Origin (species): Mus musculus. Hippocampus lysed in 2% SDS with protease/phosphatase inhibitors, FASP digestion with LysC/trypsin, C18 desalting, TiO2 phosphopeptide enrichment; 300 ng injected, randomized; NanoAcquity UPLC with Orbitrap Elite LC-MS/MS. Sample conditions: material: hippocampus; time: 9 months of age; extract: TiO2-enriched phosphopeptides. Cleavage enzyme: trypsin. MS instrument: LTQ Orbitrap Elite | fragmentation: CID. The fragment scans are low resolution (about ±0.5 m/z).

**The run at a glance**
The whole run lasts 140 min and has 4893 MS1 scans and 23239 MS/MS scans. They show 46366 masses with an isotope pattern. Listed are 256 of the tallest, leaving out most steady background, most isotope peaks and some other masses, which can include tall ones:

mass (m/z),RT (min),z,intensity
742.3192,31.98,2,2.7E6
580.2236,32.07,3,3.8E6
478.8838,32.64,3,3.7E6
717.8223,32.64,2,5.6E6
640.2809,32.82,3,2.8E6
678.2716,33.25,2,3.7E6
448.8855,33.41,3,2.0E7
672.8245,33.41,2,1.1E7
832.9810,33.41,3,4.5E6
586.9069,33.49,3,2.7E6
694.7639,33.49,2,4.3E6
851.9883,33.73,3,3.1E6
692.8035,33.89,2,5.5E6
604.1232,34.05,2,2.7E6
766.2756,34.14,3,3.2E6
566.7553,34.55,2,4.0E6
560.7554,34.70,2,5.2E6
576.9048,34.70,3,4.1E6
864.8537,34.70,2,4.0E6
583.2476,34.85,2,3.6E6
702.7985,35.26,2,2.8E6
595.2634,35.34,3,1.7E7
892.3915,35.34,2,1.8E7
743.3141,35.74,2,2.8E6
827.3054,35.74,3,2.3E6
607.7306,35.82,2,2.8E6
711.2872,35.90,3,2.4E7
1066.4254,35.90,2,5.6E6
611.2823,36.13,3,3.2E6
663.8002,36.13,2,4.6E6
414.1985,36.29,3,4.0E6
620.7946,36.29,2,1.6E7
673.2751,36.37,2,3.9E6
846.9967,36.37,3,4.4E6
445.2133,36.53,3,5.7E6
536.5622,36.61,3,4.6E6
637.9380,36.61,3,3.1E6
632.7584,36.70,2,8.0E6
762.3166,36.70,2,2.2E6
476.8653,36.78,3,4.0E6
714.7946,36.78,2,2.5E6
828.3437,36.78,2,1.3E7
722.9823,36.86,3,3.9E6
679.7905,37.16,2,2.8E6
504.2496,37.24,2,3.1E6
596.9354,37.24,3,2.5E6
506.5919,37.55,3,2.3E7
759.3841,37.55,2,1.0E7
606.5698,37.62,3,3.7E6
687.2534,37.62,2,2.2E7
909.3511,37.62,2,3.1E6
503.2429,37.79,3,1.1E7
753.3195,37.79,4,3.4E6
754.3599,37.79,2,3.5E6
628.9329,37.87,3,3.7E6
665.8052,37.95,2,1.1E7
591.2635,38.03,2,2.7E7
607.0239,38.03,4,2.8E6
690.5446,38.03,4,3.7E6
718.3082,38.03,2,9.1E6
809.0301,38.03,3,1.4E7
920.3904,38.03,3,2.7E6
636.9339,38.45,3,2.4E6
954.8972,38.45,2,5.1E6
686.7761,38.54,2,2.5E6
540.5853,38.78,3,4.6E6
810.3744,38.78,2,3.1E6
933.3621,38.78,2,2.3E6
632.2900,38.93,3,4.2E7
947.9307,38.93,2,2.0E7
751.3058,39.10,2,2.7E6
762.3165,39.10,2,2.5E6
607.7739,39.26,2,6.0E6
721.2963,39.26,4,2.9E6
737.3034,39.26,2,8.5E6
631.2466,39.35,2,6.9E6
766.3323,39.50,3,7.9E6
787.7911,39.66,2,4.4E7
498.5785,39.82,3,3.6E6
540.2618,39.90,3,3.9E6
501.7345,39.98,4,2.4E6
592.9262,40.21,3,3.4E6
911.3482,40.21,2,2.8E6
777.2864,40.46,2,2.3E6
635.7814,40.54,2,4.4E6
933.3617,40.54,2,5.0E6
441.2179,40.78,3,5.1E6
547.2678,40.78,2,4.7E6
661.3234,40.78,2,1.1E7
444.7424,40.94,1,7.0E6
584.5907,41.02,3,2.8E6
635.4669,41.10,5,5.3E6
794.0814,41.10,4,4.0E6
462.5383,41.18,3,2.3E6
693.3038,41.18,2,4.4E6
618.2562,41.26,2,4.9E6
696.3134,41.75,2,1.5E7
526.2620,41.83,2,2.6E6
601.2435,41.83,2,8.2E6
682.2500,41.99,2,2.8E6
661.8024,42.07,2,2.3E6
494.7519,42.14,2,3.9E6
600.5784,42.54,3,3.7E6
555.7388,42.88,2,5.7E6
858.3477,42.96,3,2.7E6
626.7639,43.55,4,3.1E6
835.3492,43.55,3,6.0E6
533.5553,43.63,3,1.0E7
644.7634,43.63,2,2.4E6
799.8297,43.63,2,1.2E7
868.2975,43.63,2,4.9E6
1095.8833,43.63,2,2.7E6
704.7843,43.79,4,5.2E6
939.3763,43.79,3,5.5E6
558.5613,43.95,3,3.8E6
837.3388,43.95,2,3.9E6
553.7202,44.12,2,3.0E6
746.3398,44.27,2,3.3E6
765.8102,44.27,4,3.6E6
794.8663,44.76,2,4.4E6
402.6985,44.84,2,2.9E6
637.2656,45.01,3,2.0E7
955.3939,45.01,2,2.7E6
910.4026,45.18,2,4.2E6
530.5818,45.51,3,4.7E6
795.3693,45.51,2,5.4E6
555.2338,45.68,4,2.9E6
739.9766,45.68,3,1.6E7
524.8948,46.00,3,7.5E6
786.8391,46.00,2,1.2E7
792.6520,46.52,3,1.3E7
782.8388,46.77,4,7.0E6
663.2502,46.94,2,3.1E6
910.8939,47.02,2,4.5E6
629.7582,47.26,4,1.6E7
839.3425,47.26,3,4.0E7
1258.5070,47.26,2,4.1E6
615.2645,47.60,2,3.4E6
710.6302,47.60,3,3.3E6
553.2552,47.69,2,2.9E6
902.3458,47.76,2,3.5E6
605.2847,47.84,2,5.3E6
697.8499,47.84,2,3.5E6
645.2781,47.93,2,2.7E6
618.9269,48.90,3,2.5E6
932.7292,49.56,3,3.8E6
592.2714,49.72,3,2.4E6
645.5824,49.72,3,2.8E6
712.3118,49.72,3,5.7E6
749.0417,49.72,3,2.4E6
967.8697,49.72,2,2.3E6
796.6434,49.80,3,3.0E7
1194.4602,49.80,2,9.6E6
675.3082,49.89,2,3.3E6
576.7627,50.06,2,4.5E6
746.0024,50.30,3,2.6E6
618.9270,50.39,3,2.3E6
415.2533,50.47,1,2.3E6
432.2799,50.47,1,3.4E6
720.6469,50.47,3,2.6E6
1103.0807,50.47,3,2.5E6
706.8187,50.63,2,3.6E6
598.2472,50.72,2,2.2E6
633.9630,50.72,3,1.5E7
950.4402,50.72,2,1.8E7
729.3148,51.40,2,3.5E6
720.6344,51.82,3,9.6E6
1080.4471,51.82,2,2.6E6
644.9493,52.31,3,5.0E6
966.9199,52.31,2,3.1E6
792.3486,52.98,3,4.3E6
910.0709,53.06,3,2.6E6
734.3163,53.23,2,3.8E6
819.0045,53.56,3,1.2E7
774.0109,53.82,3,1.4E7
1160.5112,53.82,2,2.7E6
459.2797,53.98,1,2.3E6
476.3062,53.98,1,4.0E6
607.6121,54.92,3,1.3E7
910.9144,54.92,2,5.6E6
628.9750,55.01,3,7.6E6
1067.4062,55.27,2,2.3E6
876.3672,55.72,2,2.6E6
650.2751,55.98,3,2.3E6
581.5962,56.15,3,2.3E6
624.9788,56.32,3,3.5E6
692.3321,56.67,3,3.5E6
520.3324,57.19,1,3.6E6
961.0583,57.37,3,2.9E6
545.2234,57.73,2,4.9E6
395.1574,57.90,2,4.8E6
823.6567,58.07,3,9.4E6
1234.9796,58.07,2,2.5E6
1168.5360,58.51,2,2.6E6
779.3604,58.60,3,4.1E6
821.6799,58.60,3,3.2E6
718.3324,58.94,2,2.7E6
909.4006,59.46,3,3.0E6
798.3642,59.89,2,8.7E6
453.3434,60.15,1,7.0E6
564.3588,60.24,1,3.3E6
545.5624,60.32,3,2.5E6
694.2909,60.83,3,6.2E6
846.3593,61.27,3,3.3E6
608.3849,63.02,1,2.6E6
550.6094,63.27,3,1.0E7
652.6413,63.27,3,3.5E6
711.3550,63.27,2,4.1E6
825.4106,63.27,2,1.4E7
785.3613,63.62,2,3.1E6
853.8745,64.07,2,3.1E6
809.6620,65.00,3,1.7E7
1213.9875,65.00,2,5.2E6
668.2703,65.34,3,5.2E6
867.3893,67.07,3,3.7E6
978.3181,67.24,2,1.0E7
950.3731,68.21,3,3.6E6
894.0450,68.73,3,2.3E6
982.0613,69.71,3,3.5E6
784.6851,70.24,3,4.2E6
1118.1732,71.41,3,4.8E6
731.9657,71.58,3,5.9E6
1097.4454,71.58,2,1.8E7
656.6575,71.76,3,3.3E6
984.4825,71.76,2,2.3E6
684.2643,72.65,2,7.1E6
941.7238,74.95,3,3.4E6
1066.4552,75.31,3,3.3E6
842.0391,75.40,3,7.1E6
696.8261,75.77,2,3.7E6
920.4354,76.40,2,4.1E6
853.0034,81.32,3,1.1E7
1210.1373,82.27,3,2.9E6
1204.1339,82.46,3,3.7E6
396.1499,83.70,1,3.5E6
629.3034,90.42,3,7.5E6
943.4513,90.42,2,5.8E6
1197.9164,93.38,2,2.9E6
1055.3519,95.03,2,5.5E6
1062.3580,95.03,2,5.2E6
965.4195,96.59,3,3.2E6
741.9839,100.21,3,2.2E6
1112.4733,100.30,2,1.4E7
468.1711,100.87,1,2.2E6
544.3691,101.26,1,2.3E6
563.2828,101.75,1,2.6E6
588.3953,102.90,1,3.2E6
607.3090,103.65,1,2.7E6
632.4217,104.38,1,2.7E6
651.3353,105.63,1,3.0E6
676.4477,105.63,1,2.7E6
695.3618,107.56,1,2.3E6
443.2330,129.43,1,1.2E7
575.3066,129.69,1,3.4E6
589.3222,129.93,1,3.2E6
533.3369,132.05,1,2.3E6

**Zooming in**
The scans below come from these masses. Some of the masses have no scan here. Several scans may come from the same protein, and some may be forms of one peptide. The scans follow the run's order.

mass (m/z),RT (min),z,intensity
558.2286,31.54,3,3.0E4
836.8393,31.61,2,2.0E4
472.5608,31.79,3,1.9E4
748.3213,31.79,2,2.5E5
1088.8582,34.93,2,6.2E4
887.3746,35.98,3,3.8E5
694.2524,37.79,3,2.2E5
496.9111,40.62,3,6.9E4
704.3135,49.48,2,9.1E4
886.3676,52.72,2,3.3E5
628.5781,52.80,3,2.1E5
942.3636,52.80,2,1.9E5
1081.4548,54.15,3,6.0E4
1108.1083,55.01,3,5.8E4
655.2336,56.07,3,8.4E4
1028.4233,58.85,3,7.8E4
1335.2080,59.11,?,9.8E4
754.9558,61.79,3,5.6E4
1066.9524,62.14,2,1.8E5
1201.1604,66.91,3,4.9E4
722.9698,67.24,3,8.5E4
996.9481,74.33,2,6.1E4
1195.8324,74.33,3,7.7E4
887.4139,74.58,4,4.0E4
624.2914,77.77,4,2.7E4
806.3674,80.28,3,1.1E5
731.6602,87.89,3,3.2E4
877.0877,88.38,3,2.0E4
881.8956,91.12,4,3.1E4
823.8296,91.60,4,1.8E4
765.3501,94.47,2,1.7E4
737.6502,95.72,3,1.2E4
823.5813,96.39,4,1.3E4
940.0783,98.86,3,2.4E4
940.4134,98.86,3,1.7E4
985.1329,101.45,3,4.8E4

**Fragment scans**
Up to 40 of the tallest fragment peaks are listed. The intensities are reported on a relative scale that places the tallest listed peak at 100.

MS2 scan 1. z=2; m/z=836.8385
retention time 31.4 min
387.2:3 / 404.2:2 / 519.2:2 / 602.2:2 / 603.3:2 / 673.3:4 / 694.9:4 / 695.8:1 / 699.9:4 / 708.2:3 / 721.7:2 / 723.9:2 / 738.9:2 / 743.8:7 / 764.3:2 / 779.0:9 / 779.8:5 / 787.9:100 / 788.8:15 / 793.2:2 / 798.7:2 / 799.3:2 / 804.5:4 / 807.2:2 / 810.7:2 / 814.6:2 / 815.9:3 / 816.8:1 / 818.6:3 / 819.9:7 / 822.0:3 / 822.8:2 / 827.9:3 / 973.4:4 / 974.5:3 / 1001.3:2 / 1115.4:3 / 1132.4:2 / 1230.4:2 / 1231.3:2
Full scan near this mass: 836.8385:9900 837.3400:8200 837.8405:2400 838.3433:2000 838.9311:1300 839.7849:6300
Potential peptides:
  SVAGKDDNADT(+79.97)DQEK 0.99
Labelled peaks: {"787.9": "prec-H3PO4^2", "743.8": "y13^2", "673.3": "b7", "973.4": "b10", "694.9": "y13-H3PO4^2", "708.2": "y12^2", "1115.4": "y9", "974.5": "b10 isotope", "827.9": "prec-H2O^2", "387.2": "y3-NH3", "1230.4": "y10", "602.2": "y5-H3PO4", "519.2": "y4", "404.2": "y3", "1132.4": "y10-H3PO4", "1231.3": "y10 isotope"}

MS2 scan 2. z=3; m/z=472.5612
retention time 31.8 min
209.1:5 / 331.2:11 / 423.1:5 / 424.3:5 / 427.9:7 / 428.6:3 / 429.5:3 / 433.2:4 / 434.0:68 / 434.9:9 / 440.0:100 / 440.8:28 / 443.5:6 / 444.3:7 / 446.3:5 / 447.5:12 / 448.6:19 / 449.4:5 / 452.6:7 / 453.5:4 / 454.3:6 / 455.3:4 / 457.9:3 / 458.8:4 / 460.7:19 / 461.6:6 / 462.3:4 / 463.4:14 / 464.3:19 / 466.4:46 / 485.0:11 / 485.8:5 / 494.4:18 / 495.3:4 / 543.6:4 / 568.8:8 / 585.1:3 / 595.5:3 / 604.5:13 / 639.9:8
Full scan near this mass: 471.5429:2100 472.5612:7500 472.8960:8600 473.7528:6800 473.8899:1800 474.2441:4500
Potential peptides:
  HAAPAPSAKSS(+79.97)PSK 0.70
  HAAPAPSAKS(+79.97)SPSK 0.15
  something else 0.15
Labelled peaks (top candidate): {"440.0": "prec-H3PO4^3", "466.4": "prec-H2O^3", "494.4": "b11-H3PO4^2", "604.5": "y12^2", "485.0": "y9^2", "331.2": "y3", "568.8": "y11^2", "639.9": "y13^2", "209.1": "b2", "585.1": "y5"}

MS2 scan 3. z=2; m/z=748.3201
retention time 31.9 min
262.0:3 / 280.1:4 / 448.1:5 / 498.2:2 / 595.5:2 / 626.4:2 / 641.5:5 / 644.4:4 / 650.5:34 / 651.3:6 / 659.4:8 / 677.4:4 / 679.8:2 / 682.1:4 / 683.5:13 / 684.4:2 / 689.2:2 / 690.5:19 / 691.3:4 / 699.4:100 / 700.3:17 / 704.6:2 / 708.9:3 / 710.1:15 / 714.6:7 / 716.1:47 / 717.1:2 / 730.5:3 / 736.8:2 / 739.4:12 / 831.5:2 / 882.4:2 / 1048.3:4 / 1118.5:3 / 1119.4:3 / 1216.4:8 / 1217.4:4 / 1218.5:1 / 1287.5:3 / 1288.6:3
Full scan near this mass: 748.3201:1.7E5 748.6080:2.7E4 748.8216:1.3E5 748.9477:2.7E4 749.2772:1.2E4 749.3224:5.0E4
Potential peptides:
  HAAPAPSAKS(+79.97)S(+79.97)PSK 0.55
  HAAPAPSAKS(+79.97)SPS(+79.97)K 0.15
  HAAPAPSAKSS(+79.97)PS(+79.97)K 0.10
  HAAPAPS(+79.97)AKSS(+79.97)PSK 0.10
Labelled peaks (top candidate): {"699.4": "prec-H3PO4^2", "739.4": "prec-H2O^2", "1216.4": "y11", "448.1": "b5", "644.4": "y12^2", "1048.3": "y9", "1217.4": "y11 isotope", "280.1": "b3", "262.0": "b3-H2O", "1118.5": "y11-H3PO4", "1287.5": "y12", "1288.6": "y12 isotope", "831.5": "b9", "498.2": "y4"}

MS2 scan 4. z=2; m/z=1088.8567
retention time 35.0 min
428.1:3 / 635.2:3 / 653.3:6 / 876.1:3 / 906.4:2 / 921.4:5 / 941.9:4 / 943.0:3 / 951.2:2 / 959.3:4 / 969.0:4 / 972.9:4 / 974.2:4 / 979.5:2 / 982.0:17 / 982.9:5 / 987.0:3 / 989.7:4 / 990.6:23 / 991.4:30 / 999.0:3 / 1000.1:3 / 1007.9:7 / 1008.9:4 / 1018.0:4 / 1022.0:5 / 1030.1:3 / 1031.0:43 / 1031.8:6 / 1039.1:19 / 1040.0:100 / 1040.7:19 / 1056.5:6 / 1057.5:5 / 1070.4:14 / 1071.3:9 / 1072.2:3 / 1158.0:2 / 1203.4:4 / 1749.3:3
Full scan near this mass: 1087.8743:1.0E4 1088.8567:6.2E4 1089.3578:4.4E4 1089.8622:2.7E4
Potential peptides:
  AM(+15.99)GDEDS(+79.97)GDS(+79.97)DTS(+79.97)PKPSPK 0.70
  AM(+15.99)GDEDS(+79.97)GDSDT(+79.97)S(+79.97)PKPSPK 0.05
  AM(+15.99)GDEDS(+79.97)GDS(+79.97)DT(+79.97)SPKPSPK 0.05
  something else 0.20
Labelled peaks (top candidate): {"1040.0": "prec-H3PO4^2", "653.3": "y6", "921.4": "y8", "974.2": "b9", "1203.4": "y10", "428.1": "y4", "635.2": "b6", "1749.3": "b15", "876.1": "b9-H3PO4", "1158.0": "b11-H3PO4", "951.2": "y16^2"}

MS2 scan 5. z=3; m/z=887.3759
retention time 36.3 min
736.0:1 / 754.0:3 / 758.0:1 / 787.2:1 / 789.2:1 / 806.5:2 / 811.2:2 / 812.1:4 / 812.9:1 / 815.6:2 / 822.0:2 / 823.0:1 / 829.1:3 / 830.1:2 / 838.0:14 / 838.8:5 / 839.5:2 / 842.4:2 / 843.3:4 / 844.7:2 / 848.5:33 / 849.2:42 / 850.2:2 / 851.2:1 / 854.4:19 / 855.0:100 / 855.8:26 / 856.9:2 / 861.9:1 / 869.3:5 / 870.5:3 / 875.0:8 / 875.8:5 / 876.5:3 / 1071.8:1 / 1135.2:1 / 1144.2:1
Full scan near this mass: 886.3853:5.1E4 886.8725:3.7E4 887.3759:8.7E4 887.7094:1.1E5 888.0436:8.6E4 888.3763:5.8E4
Potential peptides: unassigned

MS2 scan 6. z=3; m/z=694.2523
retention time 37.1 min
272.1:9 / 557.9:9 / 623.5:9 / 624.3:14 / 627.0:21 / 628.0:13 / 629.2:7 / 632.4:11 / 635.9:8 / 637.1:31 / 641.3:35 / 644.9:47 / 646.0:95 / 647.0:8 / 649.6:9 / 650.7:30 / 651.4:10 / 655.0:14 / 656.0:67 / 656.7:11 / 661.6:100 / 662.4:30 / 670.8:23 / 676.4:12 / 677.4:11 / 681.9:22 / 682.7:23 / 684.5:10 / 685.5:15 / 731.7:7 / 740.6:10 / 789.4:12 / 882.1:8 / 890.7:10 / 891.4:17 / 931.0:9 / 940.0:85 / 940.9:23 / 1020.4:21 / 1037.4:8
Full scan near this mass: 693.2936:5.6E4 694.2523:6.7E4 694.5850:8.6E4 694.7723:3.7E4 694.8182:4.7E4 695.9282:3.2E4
Potential peptides:
  AMGDEDSGDSDTS(+79.97)PKPS(+79.97)PK 0.25
  AMGDEDS(+79.97)GDSDTSPKPS(+79.97)PK 0.10
  AMGDEDS(+79.97)GDSDTS(+79.97)PKPSPK 0.05
  AMGDEDSGDS(+79.97)DTSPKPS(+79.97)PK 0.05
  something else 0.55
Labelled peaks (top candidate): {"661.6": "prec-H3PO4^3", "940.0": "y17^2", "670.8": "y18^3", "627.0": "y17^3", "789.4": "y14^2", "740.6": "y14-H3PO4^2", "931.0": "y17-H2O^2", "731.7": "y13^2"}

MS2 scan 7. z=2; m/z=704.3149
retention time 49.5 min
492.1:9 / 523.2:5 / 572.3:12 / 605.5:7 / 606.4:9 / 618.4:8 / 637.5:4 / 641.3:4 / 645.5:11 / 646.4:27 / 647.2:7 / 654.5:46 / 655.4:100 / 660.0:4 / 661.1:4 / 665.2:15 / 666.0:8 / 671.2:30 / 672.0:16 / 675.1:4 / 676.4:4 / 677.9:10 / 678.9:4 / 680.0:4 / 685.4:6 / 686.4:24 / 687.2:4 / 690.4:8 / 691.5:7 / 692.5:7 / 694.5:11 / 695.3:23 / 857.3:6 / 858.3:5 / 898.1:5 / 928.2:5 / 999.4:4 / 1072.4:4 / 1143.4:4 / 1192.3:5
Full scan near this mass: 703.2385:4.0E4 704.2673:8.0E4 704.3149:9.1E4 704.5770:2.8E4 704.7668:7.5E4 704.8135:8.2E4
Potential peptides:
  YTAGSAS(+79.97)PTPTFK 0.95
Labelled peaks: {"655.4": "prec-H3PO4^2", "695.3": "prec-H2O^2", "572.3": "y11^2", "492.1": "y4", "690.4": "y6", "857.3": "y7", "898.1": "b9-H2O", "1143.4": "y11", "1072.4": "y10"}

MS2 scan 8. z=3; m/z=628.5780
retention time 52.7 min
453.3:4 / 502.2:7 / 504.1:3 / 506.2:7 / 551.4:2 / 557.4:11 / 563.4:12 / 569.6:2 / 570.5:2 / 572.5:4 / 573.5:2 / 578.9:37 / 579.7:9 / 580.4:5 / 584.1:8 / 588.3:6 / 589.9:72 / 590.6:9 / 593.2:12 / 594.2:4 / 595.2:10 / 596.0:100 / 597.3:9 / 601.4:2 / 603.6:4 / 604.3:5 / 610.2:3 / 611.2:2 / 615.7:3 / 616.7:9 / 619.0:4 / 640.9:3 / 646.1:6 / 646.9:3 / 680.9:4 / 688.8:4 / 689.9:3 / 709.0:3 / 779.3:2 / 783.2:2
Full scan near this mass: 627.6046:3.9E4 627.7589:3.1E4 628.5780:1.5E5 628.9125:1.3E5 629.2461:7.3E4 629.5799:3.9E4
Potential peptides:
  THS(+79.97)TSSSIGS(+79.97)GESPFSR 0.20
  THSTSSS(+79.97)IGS(+79.97)GESPFSR 0.15
  THSTSS(+79.97)SIGS(+79.97)GESPFSR 0.15
  THSTS(+79.97)SSIGS(+79.97)GESPFSR 0.10
  something else 0.40
Labelled peaks (top candidate): {"596.0": "prec-H3PO4^3", "593.2": "y5", "595.2": "y16^3", "597.3": "b12-H3PO4^2", "506.2": "y4", "504.1": "b10-H3PO4^2", "779.3": "y7"}

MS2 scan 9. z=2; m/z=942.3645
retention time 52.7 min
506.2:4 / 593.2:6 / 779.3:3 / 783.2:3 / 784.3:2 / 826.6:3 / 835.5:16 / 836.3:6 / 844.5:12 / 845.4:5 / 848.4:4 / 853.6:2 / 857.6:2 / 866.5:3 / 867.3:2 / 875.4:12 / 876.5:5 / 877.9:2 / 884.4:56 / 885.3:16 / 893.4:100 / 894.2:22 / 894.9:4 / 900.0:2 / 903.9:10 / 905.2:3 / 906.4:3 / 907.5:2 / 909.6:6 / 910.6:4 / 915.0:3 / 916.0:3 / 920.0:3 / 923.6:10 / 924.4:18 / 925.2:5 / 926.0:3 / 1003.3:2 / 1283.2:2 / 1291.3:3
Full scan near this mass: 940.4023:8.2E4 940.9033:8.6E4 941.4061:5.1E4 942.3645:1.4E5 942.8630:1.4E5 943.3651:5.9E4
Potential peptides:
  THS(+79.97)TSS(+79.97)SIGSGESPFSR 0.05
  T(+79.97)HSTSS(+79.97)SIGSGESPFSR 0.05
  THS(+79.97)TSSS(+79.97)IGSGESPFSR 0.05
  T(+79.97)HSTSSS(+79.97)IGSGESPFSR 0.05
  something else 0.80
Labelled peaks (top candidate): {"893.4": "prec-H3PO4^2", "593.2": "y5", "506.2": "y4", "848.4": "y8-H2O", "779.3": "y7", "1291.3": "b12", "866.5": "y8"}

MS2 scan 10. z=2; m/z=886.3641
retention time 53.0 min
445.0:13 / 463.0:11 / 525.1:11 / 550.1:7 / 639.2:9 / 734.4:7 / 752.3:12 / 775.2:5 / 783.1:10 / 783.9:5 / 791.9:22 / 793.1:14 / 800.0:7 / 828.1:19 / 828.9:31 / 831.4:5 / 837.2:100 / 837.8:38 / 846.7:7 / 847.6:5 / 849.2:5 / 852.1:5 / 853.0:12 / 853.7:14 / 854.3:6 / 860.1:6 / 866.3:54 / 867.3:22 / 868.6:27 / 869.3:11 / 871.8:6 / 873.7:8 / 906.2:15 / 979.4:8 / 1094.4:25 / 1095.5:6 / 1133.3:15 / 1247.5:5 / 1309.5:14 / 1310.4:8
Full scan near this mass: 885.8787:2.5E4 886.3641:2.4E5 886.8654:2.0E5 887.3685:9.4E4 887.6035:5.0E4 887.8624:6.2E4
Potential peptides:
  (+42.01)-M(+15.99)DSASQDINLNS(+79.97)PNK 0.99
Labelled peaks: {"837.2": "prec-H3PO4^2", "866.3": "y7", "1094.4": "y9", "791.9": "y14^2", "867.3": "y7 isotope", "1133.3": "b10", "906.2": "b8", "1309.5": "y11", "793.1": "b7", "445.0": "b4-H2O", "752.3": "y6", "525.1": "y4", "463.0": "b4", "639.2": "y5", "1310.4": "y11 isotope", "979.4": "y8", "550.1": "b5", "1095.5": "y9 isotope", "849.2": "y7-NH3", "1247.5": "b11", "775.2": "b7-H2O"}

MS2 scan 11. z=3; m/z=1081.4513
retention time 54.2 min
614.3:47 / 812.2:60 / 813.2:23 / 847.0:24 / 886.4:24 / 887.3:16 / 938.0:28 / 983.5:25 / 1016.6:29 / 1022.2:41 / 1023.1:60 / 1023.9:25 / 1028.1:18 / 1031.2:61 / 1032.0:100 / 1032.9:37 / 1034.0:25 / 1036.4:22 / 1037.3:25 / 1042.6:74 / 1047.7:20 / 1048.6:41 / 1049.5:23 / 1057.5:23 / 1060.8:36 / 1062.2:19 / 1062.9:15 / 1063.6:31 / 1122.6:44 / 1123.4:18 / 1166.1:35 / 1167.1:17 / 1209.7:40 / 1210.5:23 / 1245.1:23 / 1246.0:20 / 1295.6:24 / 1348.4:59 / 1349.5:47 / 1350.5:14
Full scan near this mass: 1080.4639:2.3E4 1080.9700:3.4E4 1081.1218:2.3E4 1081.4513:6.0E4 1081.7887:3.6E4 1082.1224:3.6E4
Potential peptides:
  TDSFSNTASSPDATS(+79.97)PTGPLPSDQHQEDSGK selected as M+1 0.70
  TDSFSNTASSPDAT(+79.97)SPTGPLPSDQHQEDSGK selected as M+1 0.10
  TDSFSNTASS(+79.97)PDATSPTGPLPSDQHQEDSGK selected as M+1 0.05
  something else 0.15
Labelled peaks (top candidate): {"614.3": "y11^2", "1122.6": "y21^2", "1048.6": "prec-H3PO4^3", "1209.7": "y23^2", "1166.1": "y22^2", "1016.6": "y19^2", "1295.6": "y25^2", "847.0": "y16^2", "1245.1": "y24^2", "1047.7": "b21-H2O^2 or y30^3"}

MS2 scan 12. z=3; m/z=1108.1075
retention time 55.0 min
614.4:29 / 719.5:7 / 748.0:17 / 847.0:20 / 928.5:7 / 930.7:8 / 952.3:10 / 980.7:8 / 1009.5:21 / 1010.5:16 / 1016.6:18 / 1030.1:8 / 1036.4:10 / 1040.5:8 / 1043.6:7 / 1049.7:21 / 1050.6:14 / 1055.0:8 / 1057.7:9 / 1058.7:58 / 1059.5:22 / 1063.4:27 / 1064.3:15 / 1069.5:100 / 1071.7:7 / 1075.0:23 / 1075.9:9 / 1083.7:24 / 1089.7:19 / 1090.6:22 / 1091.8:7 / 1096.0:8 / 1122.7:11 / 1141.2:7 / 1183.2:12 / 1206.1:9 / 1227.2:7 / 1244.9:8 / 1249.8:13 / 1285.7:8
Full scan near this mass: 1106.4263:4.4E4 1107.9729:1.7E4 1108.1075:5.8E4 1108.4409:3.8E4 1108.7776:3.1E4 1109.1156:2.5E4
Potential peptides:
  TDSFSNTASS(+79.97)PDATS(+79.97)PTGPLPSDQHQEDSGK selected as M+1 0.45
  TDS(+79.97)FSNTASSPDATS(+79.97)PTGPLPSDQHQEDSGK selected as M+1 0.10
  TDSFS(+79.97)NTASSPDATS(+79.97)PTGPLPSDQHQEDSGK selected as M+1 0.05
  TDSFSNTAS(+79.97)SPDATS(+79.97)PTGPLPSDQHQEDSGK selected as M+1 0.05
  something else 0.35
Labelled peaks (top candidate): {"614.4": "y11^2", "847.0": "y16^2", "1016.6": "y19^2", "748.0": "y14^2", "1249.8": "y23^2", "1122.7": "y21^2", "1206.1": "y22^2", "930.7": "y17^2", "1043.6": "y9", "928.5": "y8", "719.5": "y13^2"}

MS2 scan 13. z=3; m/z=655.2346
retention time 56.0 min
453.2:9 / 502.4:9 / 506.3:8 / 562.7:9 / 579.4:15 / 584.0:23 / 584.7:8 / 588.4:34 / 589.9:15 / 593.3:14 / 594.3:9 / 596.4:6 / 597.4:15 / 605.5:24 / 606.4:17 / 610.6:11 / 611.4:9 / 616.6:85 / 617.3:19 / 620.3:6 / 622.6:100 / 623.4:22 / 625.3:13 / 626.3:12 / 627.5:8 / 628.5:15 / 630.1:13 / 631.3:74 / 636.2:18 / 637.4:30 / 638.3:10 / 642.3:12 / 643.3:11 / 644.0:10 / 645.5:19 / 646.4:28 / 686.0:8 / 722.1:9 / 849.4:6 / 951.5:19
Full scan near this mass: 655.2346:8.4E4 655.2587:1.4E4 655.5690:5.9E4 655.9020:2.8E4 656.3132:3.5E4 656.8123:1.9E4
Potential peptides: not identified

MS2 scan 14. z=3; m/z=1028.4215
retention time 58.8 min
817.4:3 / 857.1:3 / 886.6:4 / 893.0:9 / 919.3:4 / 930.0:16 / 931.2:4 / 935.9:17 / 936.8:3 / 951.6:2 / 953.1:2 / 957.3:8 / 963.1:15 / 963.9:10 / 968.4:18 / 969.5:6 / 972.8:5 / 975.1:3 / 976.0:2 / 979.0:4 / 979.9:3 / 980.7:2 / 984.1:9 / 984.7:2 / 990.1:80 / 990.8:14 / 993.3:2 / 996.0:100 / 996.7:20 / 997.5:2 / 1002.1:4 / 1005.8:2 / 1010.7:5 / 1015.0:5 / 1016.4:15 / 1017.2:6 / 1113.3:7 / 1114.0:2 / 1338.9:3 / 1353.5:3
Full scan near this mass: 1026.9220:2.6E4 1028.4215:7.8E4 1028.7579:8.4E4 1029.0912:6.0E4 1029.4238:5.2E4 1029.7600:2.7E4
Potential peptides: no confident match

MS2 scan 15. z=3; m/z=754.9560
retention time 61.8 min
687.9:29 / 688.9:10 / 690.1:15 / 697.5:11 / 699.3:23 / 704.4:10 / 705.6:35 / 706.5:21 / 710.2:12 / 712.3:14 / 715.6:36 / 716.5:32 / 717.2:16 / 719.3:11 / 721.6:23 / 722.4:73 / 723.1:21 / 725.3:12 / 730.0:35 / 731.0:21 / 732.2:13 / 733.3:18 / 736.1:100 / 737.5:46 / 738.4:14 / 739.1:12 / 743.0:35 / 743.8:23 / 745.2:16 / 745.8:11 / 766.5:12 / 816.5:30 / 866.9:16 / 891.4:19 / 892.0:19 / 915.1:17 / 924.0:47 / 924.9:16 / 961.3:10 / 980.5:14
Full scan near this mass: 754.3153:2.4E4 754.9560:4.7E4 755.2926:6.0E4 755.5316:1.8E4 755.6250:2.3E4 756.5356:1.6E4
Potential peptides:
  GDMISQSGLSNSTES(+79.97)LDS(+79.97)M(+15.99)K 0.10
  GDMISQSGLS(+79.97)NSTESLDS(+79.97)M(+15.99)K 0.10
  GDMISQS(+79.97)GLSNSTESLDS(+79.97)M(+15.99)K 0.10
  GDMISQSGLSNS(+79.97)TESLDS(+79.97)M(+15.99)K 0.10
  something else 0.60
Labelled peaks (top candidate): {"722.4": "prec-H3PO4^3", "924.0": "y16^2", "816.5": "y14^2", "687.9": "y11^2", "980.5": "y17^2", "719.3": "b7", "704.4": "b14^2"}

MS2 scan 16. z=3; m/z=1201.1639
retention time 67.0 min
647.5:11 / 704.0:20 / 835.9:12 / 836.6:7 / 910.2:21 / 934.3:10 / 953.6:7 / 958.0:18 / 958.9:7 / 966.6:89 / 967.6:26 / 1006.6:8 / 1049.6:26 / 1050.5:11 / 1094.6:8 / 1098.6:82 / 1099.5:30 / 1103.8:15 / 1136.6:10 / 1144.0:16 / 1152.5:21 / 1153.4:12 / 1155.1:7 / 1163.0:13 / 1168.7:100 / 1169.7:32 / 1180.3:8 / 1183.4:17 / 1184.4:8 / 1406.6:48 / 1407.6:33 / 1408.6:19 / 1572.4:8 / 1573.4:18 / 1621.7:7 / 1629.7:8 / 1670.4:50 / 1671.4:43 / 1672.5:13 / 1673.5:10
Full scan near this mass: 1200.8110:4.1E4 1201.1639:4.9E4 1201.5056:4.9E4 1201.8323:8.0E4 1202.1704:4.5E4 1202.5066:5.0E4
Potential peptides:
  M(+15.99)LPHAPGVQM(+15.99)QAIPEDAIPEES(+79.97)GDEDEEDPDK 0.90
Labelled peaks: {"1168.7": "prec-H3PO4^3", "966.6": "b18^2", "1098.6": "y19^2", "1670.4": "y14", "1406.6": "b13", "1407.6": "b13 isotope", "910.2": "b17^2", "704.0": "b13^2", "1573.4": "y13", "1144.0": "b21^2", "835.9": "y14^2", "647.5": "b12^2", "1572.4": "y14-H3PO4", "1094.6": "b10", "1621.7": "b30-H3PO4^2", "1155.1": "y20^2"}

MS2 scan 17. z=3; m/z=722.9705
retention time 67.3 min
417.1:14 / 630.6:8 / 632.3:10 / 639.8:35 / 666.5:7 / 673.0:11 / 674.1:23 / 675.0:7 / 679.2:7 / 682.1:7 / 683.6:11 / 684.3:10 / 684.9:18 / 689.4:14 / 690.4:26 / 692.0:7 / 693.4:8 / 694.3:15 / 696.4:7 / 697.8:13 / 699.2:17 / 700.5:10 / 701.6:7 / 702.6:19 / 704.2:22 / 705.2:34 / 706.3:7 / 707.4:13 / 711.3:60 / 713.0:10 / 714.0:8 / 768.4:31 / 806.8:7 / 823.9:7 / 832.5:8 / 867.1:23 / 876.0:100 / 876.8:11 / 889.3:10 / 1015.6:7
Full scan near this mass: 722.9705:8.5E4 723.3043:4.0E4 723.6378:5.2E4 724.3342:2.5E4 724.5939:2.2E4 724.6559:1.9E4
Potential peptides:
  GDMISQSGLSNSTESLDS(+79.97)MK 0.45
  GDMISQSGLSNSTES(+79.97)LDSMK 0.20
  GDMISQSGLS(+79.97)NSTESLDSMK 0.10
  GDMISQSGLSNS(+79.97)TESLDSMK 0.10
  something else 0.15
Labelled peaks (top candidate): {"876.0": "y16^2", "639.8": "y11^2 or b13^2", "768.4": "y14^2", "690.4": "prec-H3PO4^3", "704.2": "b14^2", "417.1": "b4", "673.0": "y5", "889.3": "y7 or b9", "632.3": "b6", "832.5": "y15^2", "696.4": "y12^2"}

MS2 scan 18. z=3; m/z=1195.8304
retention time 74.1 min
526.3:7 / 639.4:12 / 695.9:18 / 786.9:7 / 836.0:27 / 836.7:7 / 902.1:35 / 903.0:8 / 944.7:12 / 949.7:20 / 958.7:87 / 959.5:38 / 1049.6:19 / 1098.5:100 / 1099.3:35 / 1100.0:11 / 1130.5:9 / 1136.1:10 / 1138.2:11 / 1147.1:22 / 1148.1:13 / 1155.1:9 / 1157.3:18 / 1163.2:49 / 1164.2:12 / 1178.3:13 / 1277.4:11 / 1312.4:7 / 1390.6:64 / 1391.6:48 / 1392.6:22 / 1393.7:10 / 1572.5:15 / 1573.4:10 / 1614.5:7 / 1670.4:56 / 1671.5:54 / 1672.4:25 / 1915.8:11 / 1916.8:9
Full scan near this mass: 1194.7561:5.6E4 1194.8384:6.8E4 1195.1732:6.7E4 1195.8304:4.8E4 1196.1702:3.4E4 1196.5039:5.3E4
Compared with scan 16, the neutral mass is about 16.00 Da lighter. Shared peaks include that scan's y14, y14^2, y19^2 and y20^2. Shifted by that mass, divided by the ion's charge: scan 16's b12^2 to 639.4, b13 to 1390.6, b13^2 to 695.9, b17^2 to 902.1, b18^2 to 958.7.
Potential peptides:
  MLPHAPGVQM(+15.99)QAIPEDAIPEES(+79.97)GDEDEEDPDK 0.70
  M(+15.99)LPHAPGVQMQAIPEDAIPEES(+79.97)GDEDEEDPDK 0.20
Labelled peaks (top candidate): {"1098.5": "y19^2", "958.7": "b18^2", "1390.6": "b13", "1670.4": "y14", "1671.5": "y14 isotope", "1163.2": "prec-H3PO4^3", "1391.6": "b13 isotope", "902.1": "b17^2", "836.0": "y14^2", "949.7": "b18-H2O^2 or b18-NH3^2", "695.9": "b13^2", "1572.5": "y14-H3PO4", "639.4": "b12^2", "1277.4": "b12", "1915.8": "b18", "1136.1": "b21^2", "1916.8": "b18 isotope", "1155.1": "y20^2", "786.9": "y14-H3PO4^2"}

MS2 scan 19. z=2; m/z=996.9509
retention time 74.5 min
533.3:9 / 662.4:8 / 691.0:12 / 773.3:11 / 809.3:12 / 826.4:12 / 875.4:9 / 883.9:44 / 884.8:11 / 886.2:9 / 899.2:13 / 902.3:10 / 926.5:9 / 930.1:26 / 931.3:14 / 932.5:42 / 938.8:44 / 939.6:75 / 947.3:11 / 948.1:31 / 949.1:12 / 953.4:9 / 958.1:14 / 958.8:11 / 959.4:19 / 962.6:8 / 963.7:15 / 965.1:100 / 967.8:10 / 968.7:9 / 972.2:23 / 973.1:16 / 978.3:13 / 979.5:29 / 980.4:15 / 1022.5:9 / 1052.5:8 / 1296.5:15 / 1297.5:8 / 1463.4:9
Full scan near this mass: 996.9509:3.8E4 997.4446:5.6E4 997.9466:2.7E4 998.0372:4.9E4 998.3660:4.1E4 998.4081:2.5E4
Potential peptides:
  LISESS(+79.97)PM(+15.99)NEFETLTAK 0.75
  LISES(+79.97)SPM(+15.99)NEFETLTAK 0.15
  LIS(+79.97)ESSPM(+15.99)NEFETLTAK 0.05
Labelled peaks (top candidate): {"938.8": "y8", "883.9": "y15^2", "948.1": "prec-H3PO4^2", "1296.5": "y11", "809.3": "y7", "533.3": "y5", "1463.4": "y12", "1297.5": "y11 isotope", "1052.5": "y9", "662.4": "y6"}

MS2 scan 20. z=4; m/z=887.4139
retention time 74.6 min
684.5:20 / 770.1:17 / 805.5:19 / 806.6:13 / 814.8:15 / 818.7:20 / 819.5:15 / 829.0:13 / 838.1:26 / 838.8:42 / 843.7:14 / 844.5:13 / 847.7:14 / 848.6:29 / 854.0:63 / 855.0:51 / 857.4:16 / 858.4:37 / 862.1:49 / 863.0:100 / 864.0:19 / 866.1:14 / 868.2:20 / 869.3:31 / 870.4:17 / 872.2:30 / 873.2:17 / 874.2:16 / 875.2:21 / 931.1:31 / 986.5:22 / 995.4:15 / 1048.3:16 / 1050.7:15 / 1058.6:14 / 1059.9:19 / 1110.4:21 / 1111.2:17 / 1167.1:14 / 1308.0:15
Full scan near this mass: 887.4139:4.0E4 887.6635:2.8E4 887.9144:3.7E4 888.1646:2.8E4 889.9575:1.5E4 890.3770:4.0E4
Potential peptides:
  HSGTSPQAS(+79.97)PALLTEEGS(+79.97)PTAPTDPILKPEETK 0.35
  HSGTS(+79.97)PQASPALLTEEGS(+79.97)PTAPTDPILKPEETK 0.30
  HS(+79.97)GTSPQASPALLTEEGS(+79.97)PTAPTDPILKPEETK 0.10
  something else 0.25
Labelled peaks (top candidate): {"863.0": "prec-H3PO4^4", "931.1": "y17^2", "1110.4": "y20^2", "684.5": "y12^2", "1059.9": "y19^2", "1308.0": "y24^2", "995.4": "y18^2 or b19-H2O^2", "1167.1": "y21^2"}

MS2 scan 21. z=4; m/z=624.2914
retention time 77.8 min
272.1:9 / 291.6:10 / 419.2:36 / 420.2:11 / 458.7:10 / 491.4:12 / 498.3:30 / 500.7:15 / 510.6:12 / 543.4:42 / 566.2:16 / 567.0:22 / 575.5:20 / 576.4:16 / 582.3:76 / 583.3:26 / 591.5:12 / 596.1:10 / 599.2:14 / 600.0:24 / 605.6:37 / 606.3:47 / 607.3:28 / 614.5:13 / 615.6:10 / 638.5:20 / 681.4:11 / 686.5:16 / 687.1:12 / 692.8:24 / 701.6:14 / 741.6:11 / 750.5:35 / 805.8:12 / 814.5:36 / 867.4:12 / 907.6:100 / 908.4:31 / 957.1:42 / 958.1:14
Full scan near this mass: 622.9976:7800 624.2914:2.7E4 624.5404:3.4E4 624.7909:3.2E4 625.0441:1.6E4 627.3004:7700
Potential peptides:
  LDDGHLNNSLGS(+79.97)PVQADVYFPR 0.65
  LDDGHLNNS(+79.97)LGSPVQADVYFPR 0.25
Labelled peaks (top candidate): {"907.6": "b17^2", "582.3": "y4", "957.1": "b18^2", "814.5": "b15^2", "419.2": "y3", "750.5": "b14^2", "498.3": "y8^2", "583.3": "y4 isotope", "600.0": "prec-H3PO4^4", "701.6": "b14-H3PO4^2", "867.4": "y7", "681.4": "y5", "420.2": "y3 isotope", "291.6": "y4^2", "272.1": "y2"}

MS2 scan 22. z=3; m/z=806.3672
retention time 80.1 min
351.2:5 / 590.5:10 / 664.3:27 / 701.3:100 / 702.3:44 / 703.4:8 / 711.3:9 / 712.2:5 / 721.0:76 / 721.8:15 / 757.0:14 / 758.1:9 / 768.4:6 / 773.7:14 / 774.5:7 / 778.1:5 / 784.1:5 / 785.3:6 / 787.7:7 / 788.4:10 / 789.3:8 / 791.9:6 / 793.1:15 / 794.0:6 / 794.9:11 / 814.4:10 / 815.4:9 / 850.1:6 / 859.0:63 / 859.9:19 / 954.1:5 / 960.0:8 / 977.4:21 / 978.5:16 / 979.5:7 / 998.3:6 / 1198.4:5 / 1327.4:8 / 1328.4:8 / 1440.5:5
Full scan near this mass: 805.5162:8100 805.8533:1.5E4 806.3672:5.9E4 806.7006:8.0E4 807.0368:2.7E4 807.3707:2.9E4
Potential peptides:
  QNS(+79.97)ATESAESIEIYIPEAQTR 0.30
  QNSATES(+79.97)AESIEIYIPEAQTR 0.25
  QNSAT(+79.97)ESAESIEIYIPEAQTR 0.20
  QNSATESAES(+79.97)IEIYIPEAQTR 0.15
Labelled peaks (top candidate): {"701.3": "y6", "721.0": "b13^2", "859.0": "b15^2", "702.3": "y6 isotope", "664.3": "b12^2", "977.4": "y8", "978.5": "y8 isotope", "793.1": "b14-H2O^2", "773.7": "prec-H3PO4^3", "814.4": "y7", "590.5": "b11-H2O^2", "711.3": "b6", "960.0": "y17-H2O^2", "1327.4": "b12", "1328.4": "b12 isotope", "998.3": "b9", "1440.5": "b13", "351.2": "y6^2", "1198.4": "b11"}

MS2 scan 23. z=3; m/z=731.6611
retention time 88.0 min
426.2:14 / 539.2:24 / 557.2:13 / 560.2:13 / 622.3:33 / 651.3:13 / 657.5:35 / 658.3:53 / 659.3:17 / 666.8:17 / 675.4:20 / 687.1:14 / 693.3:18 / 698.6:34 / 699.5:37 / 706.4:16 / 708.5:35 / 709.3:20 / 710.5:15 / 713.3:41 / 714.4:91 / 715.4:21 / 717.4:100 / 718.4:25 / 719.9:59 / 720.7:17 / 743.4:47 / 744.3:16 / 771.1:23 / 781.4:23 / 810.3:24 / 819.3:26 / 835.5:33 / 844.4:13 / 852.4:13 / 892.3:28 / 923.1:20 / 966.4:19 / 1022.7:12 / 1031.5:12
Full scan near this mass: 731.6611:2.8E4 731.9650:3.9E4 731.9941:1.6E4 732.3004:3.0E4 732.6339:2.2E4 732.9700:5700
Potential peptides:
  SGS(+79.97)IVELLAGGGSSC(+57.02)S(+79.97)PVLSR 0.15
  SGS(+79.97)IVELLAGGGSS(+79.97)C(+57.02)SPVLSR 0.15
  SGS(+79.97)IVELLAGGGS(+79.97)SC(+57.02)SPVLSR 0.10
  S(+79.97)GSIVELLAGGGSSC(+57.02)S(+79.97)PVLSR 0.10
  something else 0.50
Labelled peaks (top candidate): {"714.4": "y14^2", "699.5": "prec-H3PO4^3", "657.5": "y13^2", "622.3": "y12^2", "835.5": "y16^2", "781.4": "b8-H3PO4", "771.1": "y15^2", "966.4": "b19^2 or b11-H3PO4", "426.2": "b5-H3PO4", "1031.5": "y10-H3PO4"}

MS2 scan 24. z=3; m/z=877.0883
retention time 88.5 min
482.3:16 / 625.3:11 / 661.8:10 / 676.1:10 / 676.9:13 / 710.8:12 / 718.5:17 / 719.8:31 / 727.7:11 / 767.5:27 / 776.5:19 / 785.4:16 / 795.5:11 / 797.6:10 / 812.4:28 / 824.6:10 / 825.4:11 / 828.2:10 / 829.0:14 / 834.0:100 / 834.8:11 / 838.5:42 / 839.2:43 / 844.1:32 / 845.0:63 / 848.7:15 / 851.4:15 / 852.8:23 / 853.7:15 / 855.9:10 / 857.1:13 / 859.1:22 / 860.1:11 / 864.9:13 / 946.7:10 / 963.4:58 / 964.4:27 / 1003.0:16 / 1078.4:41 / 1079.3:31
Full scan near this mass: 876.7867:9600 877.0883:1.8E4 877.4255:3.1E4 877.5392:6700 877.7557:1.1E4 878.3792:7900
Potential peptides:
  AVS(+79.97)EVSINRSLDSLDPAGLLTS(+79.97)PK 0.45
  AVSEVS(+79.97)INRSLDSLDPAGLLTS(+79.97)PK 0.25
  AVSEVSINRS(+79.97)LDSLDPAGLLTS(+79.97)PK 0.10
  something else 0.20
Labelled peaks (top candidate): {"834.0": "b15^2", "963.4": "y9", "1078.4": "y10", "844.1": "prec-H3PO4^3", "1079.3": "y10 isotope", "719.8": "b13^2", "964.4": "y9 isotope", "767.5": "b14-H2O^2", "776.5": "b14^2", "1003.0": "b19^2", "482.3": "y9^2", "727.7": "b14-H3PO4^2", "625.3": "y5", "795.5": "y7", "946.7": "b18^2", "797.6": "y15^2"}

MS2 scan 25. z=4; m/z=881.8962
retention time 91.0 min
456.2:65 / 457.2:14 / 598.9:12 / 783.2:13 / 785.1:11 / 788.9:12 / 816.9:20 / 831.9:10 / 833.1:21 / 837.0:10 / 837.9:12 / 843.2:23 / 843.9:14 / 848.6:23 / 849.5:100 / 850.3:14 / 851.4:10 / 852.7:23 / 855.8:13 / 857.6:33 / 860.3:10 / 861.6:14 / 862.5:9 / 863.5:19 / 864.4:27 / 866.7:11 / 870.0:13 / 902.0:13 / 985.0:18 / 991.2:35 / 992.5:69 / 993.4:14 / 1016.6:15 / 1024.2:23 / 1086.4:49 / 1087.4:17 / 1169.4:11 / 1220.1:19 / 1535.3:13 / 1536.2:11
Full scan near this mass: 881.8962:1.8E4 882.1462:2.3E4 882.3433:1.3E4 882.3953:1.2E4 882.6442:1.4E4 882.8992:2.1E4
Potential peptides:
  LQC(+57.02)DVEDIIT(+79.97)PEPETSPPFPDLSS(+79.97)QLPPSR 0.20
  LQC(+57.02)DVEDIIT(+79.97)PEPETS(+79.97)PPFPDLSSQLPPSR 0.20
  LQC(+57.02)DVEDIITPEPETS(+79.97)PPFPDLSS(+79.97)QLPPSR 0.05
  LQC(+57.02)DVEDIIT(+79.97)PEPETSPPFPDLS(+79.97)SQLPPSR 0.05
  something else 0.50
Labelled peaks (top candidate): {"456.2": "y4", "1086.4": "b9", "857.6": "prec-H3PO4^4", "864.4": "y7", "852.7": "y15^2", "843.2": "b7-NH3", "1220.1": "y21^2", "1087.4": "b9 isotope", "1016.6": "y18^2", "457.2": "y4 isotope", "843.9": "y15-H2O^2", "902.0": "b15-H2O^2", "1535.3": "b26^2", "1169.4": "b10-H3PO4", "860.3": "b7"}

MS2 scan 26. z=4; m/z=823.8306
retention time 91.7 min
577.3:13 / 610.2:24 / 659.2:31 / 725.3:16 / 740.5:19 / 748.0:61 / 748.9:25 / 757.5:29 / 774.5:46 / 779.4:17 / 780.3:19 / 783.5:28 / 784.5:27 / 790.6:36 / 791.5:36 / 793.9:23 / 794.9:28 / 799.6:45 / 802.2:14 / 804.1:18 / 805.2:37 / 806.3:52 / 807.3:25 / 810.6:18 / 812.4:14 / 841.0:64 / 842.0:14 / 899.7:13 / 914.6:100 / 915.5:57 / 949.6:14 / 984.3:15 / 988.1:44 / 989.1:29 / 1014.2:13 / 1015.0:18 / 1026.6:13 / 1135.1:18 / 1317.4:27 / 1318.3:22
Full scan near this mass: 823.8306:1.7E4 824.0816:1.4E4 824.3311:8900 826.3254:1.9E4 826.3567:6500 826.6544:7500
Potential peptides:
  GDMS(+79.97)DEDDENEFFDAPEIITM(+15.99)PENLGHK selected as M+1 0.85
  something else 0.15
Labelled peaks: {"914.6": "y16^2", "841.0": "y15^2", "748.0": "y13^2", "988.1": "y17^2", "659.2": "y17^3 or b11^2", "783.5": "y14^2", "1317.4": "b11", "610.2": "y16^3 or b11-H3PO4^2", "1318.3": "b11 isotope", "802.2": "a7", "899.7": "b15^2"}

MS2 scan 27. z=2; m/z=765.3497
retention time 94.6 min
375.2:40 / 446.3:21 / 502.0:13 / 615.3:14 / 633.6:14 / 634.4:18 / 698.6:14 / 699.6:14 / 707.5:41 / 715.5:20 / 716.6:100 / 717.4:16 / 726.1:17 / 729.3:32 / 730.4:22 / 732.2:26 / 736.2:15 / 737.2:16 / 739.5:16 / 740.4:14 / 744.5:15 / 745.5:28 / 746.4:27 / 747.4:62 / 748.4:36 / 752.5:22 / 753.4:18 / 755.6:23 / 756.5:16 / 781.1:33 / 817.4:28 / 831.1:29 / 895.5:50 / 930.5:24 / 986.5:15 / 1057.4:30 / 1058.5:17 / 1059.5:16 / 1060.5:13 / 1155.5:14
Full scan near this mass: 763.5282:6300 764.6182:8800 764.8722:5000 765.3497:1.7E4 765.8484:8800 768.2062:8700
Potential peptides:
  S(+79.97)MTAELEELASIR 0.90
  SMT(+79.97)AELEELASIR 0.05
Labelled peaks (top candidate): {"716.6": "prec-H3PO4^2", "375.2": "y3", "1057.4": "b10-H3PO4", "817.4": "y7", "930.5": "y8", "446.3": "y4", "1058.5": "b10-H3PO4 isotope", "744.5": "b7-H3PO4", "986.5": "b9-H3PO4", "615.3": "b6-H3PO4", "1155.5": "b10", "502.0": "b5-H3PO4"}

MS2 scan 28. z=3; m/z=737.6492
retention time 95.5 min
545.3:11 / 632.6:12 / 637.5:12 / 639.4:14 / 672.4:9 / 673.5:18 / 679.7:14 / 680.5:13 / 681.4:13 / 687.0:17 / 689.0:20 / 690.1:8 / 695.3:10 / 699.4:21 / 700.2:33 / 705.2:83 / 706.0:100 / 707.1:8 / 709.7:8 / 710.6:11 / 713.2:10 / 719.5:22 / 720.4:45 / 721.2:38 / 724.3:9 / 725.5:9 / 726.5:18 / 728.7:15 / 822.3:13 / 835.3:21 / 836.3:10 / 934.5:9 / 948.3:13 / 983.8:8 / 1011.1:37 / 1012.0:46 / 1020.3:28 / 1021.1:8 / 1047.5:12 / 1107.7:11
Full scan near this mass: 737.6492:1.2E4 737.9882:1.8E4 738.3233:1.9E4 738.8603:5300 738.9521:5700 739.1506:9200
Potential peptides:
  TAFDDAIAELDTLNEDS(+79.97)YK 0.50
  TAFDDAIAELDTLNEDSY(+79.97)K 0.35
Labelled peaks (top candidate): {"705.2": "prec-H3PO4^3", "1011.1": "y17-H2O^2", "1020.3": "y17^2", "835.3": "y6", "689.0": "b13^2", "639.4": "y10^2", "948.3": "y7", "1047.5": "b10", "632.6": "b12^2", "836.3": "y6 isotope", "934.5": "b9", "983.8": "b18-H3PO4^2"}

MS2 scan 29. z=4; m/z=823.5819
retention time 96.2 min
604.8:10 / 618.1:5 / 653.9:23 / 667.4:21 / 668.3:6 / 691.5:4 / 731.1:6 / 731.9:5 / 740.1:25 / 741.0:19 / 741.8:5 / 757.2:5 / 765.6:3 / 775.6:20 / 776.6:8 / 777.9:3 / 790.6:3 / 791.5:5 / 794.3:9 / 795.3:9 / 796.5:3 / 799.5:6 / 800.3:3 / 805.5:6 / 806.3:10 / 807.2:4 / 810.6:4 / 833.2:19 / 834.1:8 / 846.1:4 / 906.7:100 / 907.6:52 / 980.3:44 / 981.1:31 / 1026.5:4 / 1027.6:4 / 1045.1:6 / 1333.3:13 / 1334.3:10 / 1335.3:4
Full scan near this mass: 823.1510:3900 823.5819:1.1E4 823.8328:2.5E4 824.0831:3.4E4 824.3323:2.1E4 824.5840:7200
Potential peptides:
  GDM(+15.99)S(+79.97)DEDDENEFFDAPEIITMPENLGHK 0.90
Labelled peaks: {"906.7": "y16^2 or b16-H3PO4^2", "980.3": "y17^2", "740.1": "y13^2", "653.9": "y17^3", "667.4": "b11^2", "775.6": "y14^2", "833.2": "y15^2", "1333.3": "b11", "1334.3": "b11 isotope", "604.8": "y16^3", "794.3": "y7", "731.1": "b6", "1026.5": "y9", "846.1": "b7"}

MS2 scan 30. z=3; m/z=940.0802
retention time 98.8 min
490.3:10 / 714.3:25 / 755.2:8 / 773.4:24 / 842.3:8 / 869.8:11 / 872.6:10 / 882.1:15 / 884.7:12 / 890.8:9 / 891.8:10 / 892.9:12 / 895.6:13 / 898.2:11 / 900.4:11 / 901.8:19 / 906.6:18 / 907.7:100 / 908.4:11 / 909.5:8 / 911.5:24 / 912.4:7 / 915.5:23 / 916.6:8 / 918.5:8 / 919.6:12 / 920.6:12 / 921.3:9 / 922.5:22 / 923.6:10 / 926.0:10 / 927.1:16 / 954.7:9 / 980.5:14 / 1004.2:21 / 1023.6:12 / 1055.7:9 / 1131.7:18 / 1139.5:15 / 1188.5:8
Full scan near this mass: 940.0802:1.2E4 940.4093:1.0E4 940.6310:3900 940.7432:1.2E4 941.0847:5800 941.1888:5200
Potential peptides:
  TDLLNPEEAEDQLADIAS(+79.97)VGS(+79.97)PFAR 0.90
Labelled peaks: {"907.7": "prec-H3PO4^3", "714.3": "y6", "1004.2": "b19-H3PO4^2", "1131.7": "y20^2", "1139.5": "y21-H3PO4^2", "980.5": "y8", "884.7": "b16^2", "490.3": "y4", "954.7": "b18-H3PO4^2", "1188.5": "y21^2", "918.5": "y16^2"}

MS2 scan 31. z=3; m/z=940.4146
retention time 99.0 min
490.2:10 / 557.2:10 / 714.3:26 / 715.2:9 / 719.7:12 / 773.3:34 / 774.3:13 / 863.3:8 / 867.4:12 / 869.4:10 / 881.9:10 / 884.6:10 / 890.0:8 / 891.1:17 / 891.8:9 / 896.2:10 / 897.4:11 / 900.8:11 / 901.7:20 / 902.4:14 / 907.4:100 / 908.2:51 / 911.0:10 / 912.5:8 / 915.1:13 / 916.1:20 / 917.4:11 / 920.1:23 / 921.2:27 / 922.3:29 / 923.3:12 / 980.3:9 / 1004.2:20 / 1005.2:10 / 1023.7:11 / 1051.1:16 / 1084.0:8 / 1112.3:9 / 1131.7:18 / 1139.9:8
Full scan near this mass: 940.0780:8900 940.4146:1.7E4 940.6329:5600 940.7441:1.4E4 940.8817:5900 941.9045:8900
Potential peptides:
  TDLLNPEEAEDQLADIAS(+79.97)VGS(+79.97)PFAR selected as M+1 0.90
Labelled peaks: {"907.4": "prec-H3PO4^3", "714.3": "y6", "920.1": "b17^2", "1004.2": "b19-H3PO4^2", "1131.7": "y20^2", "490.2": "y4", "557.2": "b5", "884.6": "b16^2", "911.0": "b17-H2O^2", "869.4": "y16-H3PO4^2", "980.3": "y8", "1112.3": "b10", "912.5": "b8"}

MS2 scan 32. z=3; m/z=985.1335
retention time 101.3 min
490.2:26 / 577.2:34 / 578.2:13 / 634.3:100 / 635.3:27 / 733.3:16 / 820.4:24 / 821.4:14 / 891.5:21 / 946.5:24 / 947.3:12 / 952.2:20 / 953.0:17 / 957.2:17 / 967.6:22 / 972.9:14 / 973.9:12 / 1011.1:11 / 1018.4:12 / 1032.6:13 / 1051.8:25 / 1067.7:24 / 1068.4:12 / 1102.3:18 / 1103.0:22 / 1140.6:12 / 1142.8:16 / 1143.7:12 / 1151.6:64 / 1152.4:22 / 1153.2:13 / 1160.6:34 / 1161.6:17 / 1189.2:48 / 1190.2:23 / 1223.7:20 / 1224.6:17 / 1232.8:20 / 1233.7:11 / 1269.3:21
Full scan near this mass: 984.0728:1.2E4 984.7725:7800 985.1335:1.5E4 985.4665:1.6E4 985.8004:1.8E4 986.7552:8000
Potential peptides:
  S(+79.97)KTDLLNPEEAEDQLADIASVGSPFAR 0.60
  SKT(+79.97)DLLNPEEAEDQLADIASVGSPFAR 0.25
Labelled peaks (top candidate): {"634.3": "y6", "1151.6": "b21-H2O^2", "1189.2": "b22^2", "1160.6": "b21^2", "577.2": "y5", "635.3": "y6 isotope", "490.2": "y4", "820.4": "y8", "1067.7": "b19^2", "891.5": "y9", "1232.8": "b23^2", "733.3": "y7", "821.4": "y8 isotope", "578.2": "y5 isotope", "1018.4": "b19-H3PO4^2"}

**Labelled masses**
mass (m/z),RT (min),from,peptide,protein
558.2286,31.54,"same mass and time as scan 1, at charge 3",SVAGKDDNADT(+79.97)DQEK,Kif21a
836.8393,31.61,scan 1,SVAGKDDNADT(+79.97)DQEK,Kif21a
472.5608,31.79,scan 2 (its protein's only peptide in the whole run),HAAPAPSAKSS(+79.97)PSK (site uncertain),Crmp1 (rests on one peptide)
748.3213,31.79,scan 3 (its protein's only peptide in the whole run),HAAPAPSAKS(+79.97)S(+79.97)PSK (site uncertain),Crmp1 (rests on one peptide)
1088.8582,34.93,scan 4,AM(+15.99)GDEDS(+79.97)GDS(+79.97)DTS(+79.97)PKPSPK (uncertain),"Dlgap1, if the peptide is right"
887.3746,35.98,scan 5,no label,-
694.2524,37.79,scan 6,AMGDEDSGDSDTS(+79.97)PKPS(+79.97)PK (only a guess),"Dlgap1, if the peptide is right"
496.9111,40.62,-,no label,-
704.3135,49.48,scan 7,YTAGSAS(+79.97)PTPTFK,Bltp1
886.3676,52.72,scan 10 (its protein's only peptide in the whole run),(+42.01)-M(+15.99)DSASQDINLNS(+79.97)PNK,Tpd52l2 (rests on one peptide)
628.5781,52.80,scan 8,THS(+79.97)TSSSIGS(+79.97)GESPFSR (only a guess),"Ndrg3, if the peptide is right"
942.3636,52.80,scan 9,THS(+79.97)TSS(+79.97)SIGSGESPFSR (only a guess),"Ndrg3, if the peptide is right"
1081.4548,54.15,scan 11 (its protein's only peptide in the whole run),TDSFSNTASSPDATS(+79.97)PTGPLPSDQHQEDSGK selected as M+1 (site uncertain),Arhgap25 (rests on one peptide)
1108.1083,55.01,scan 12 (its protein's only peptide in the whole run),TDSFSNTASS(+79.97)PDATS(+79.97)PTGPLPSDQHQEDSGK selected as M+1 (only a guess),"Arhgap25, if the peptide is right (rests on one peptide)"
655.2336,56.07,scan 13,no label,-
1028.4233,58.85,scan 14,no label,-
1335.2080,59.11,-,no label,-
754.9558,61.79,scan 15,GDMISQSGLSNSTES(+79.97)LDS(+79.97)M(+15.99)K (only a guess),"Dlgap1, if the peptide is right"
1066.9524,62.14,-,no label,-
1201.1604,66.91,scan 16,M(+15.99)LPHAPGVQM(+15.99)QAIPEDAIPEES(+79.97)GDEDEEDPDK,Hdac1
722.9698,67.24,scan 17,GDMISQSGLSNSTESLDS(+79.97)MK (site uncertain),Dlgap1
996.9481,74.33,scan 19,LISESS(+79.97)PM(+15.99)NEFETLTAK (site uncertain),Kif21a
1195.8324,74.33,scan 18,MLPHAPGVQM(+15.99)QAIPEDAIPEES(+79.97)GDEDEEDPDK (site uncertain),Hdac1
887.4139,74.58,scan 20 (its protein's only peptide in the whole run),HSGTSPQAS(+79.97)PALLTEEGS(+79.97)PTAPTDPILKPEETK (only a guess),"Lmtk2, if the peptide is right (rests on one peptide)"
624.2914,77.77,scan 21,LDDGHLNNSLGS(+79.97)PVQADVYFPR (site uncertain),Lgalsl
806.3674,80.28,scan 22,QNS(+79.97)ATESAESIEIYIPEAQTR (site uncertain),Dlgap1
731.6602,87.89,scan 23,SGS(+79.97)IVELLAGGGSSC(+57.02)S(+79.97)PVLSR (only a guess),"Htt, if the peptide is right"
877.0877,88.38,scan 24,AVS(+79.97)EVSINRSLDSLDPAGLLTS(+79.97)PK (only a guess),"Dlgap1, if the peptide is right"
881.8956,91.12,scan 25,LQC(+57.02)DVEDIIT(+79.97)PEPETSPPFPDLSS(+79.97)QLPPSR (only a guess),"Stxbp5l, if the peptide is right"
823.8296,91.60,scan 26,GDMS(+79.97)DEDDENEFFDAPEIITM(+15.99)PENLGHK selected as M+1,Osbp
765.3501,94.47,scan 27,S(+79.97)MTAELEELASIR (site uncertain),Shank3
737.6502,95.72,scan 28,TAFDDAIAELDTLNEDS(+79.97)YK (site uncertain),Ywhag
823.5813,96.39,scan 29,GDM(+15.99)S(+79.97)DEDDENEFFDAPEIITMPENLGHK,Osbp
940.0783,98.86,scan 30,TDLLNPEEAEDQLADIAS(+79.97)VGS(+79.97)PFAR,Cacna1a
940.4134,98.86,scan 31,TDLLNPEEAEDQLADIAS(+79.97)VGS(+79.97)PFAR selected as M+1,Cacna1a
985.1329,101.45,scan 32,S(+79.97)KTDLLNPEEAEDQLADIASVGSPFAR (site uncertain),Cacna1a

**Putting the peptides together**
- Scans 1 and 19: 2 peptides of Kinesin-like protein KIF21A (Kif21a, Q9QXL2). These scans cover residues 253-269 and 571-585 of its 1672 residues.
- Scans 17 and 22: 2 peptides of Disks large-associated protein 1 (Dlgap1, Q9D415). These scans cover residues 594-613 and 971-991 of its 992 residues. Scans 4, 6, 15 and 24 may belong here too.
- Scans 30, 31 and 32: 2 peptides of Voltage-dependent P/Q-type calcium channel subunit alpha-1A (Cacna1a, P97445). These scans cover residues 431-457 of its 2368 residues.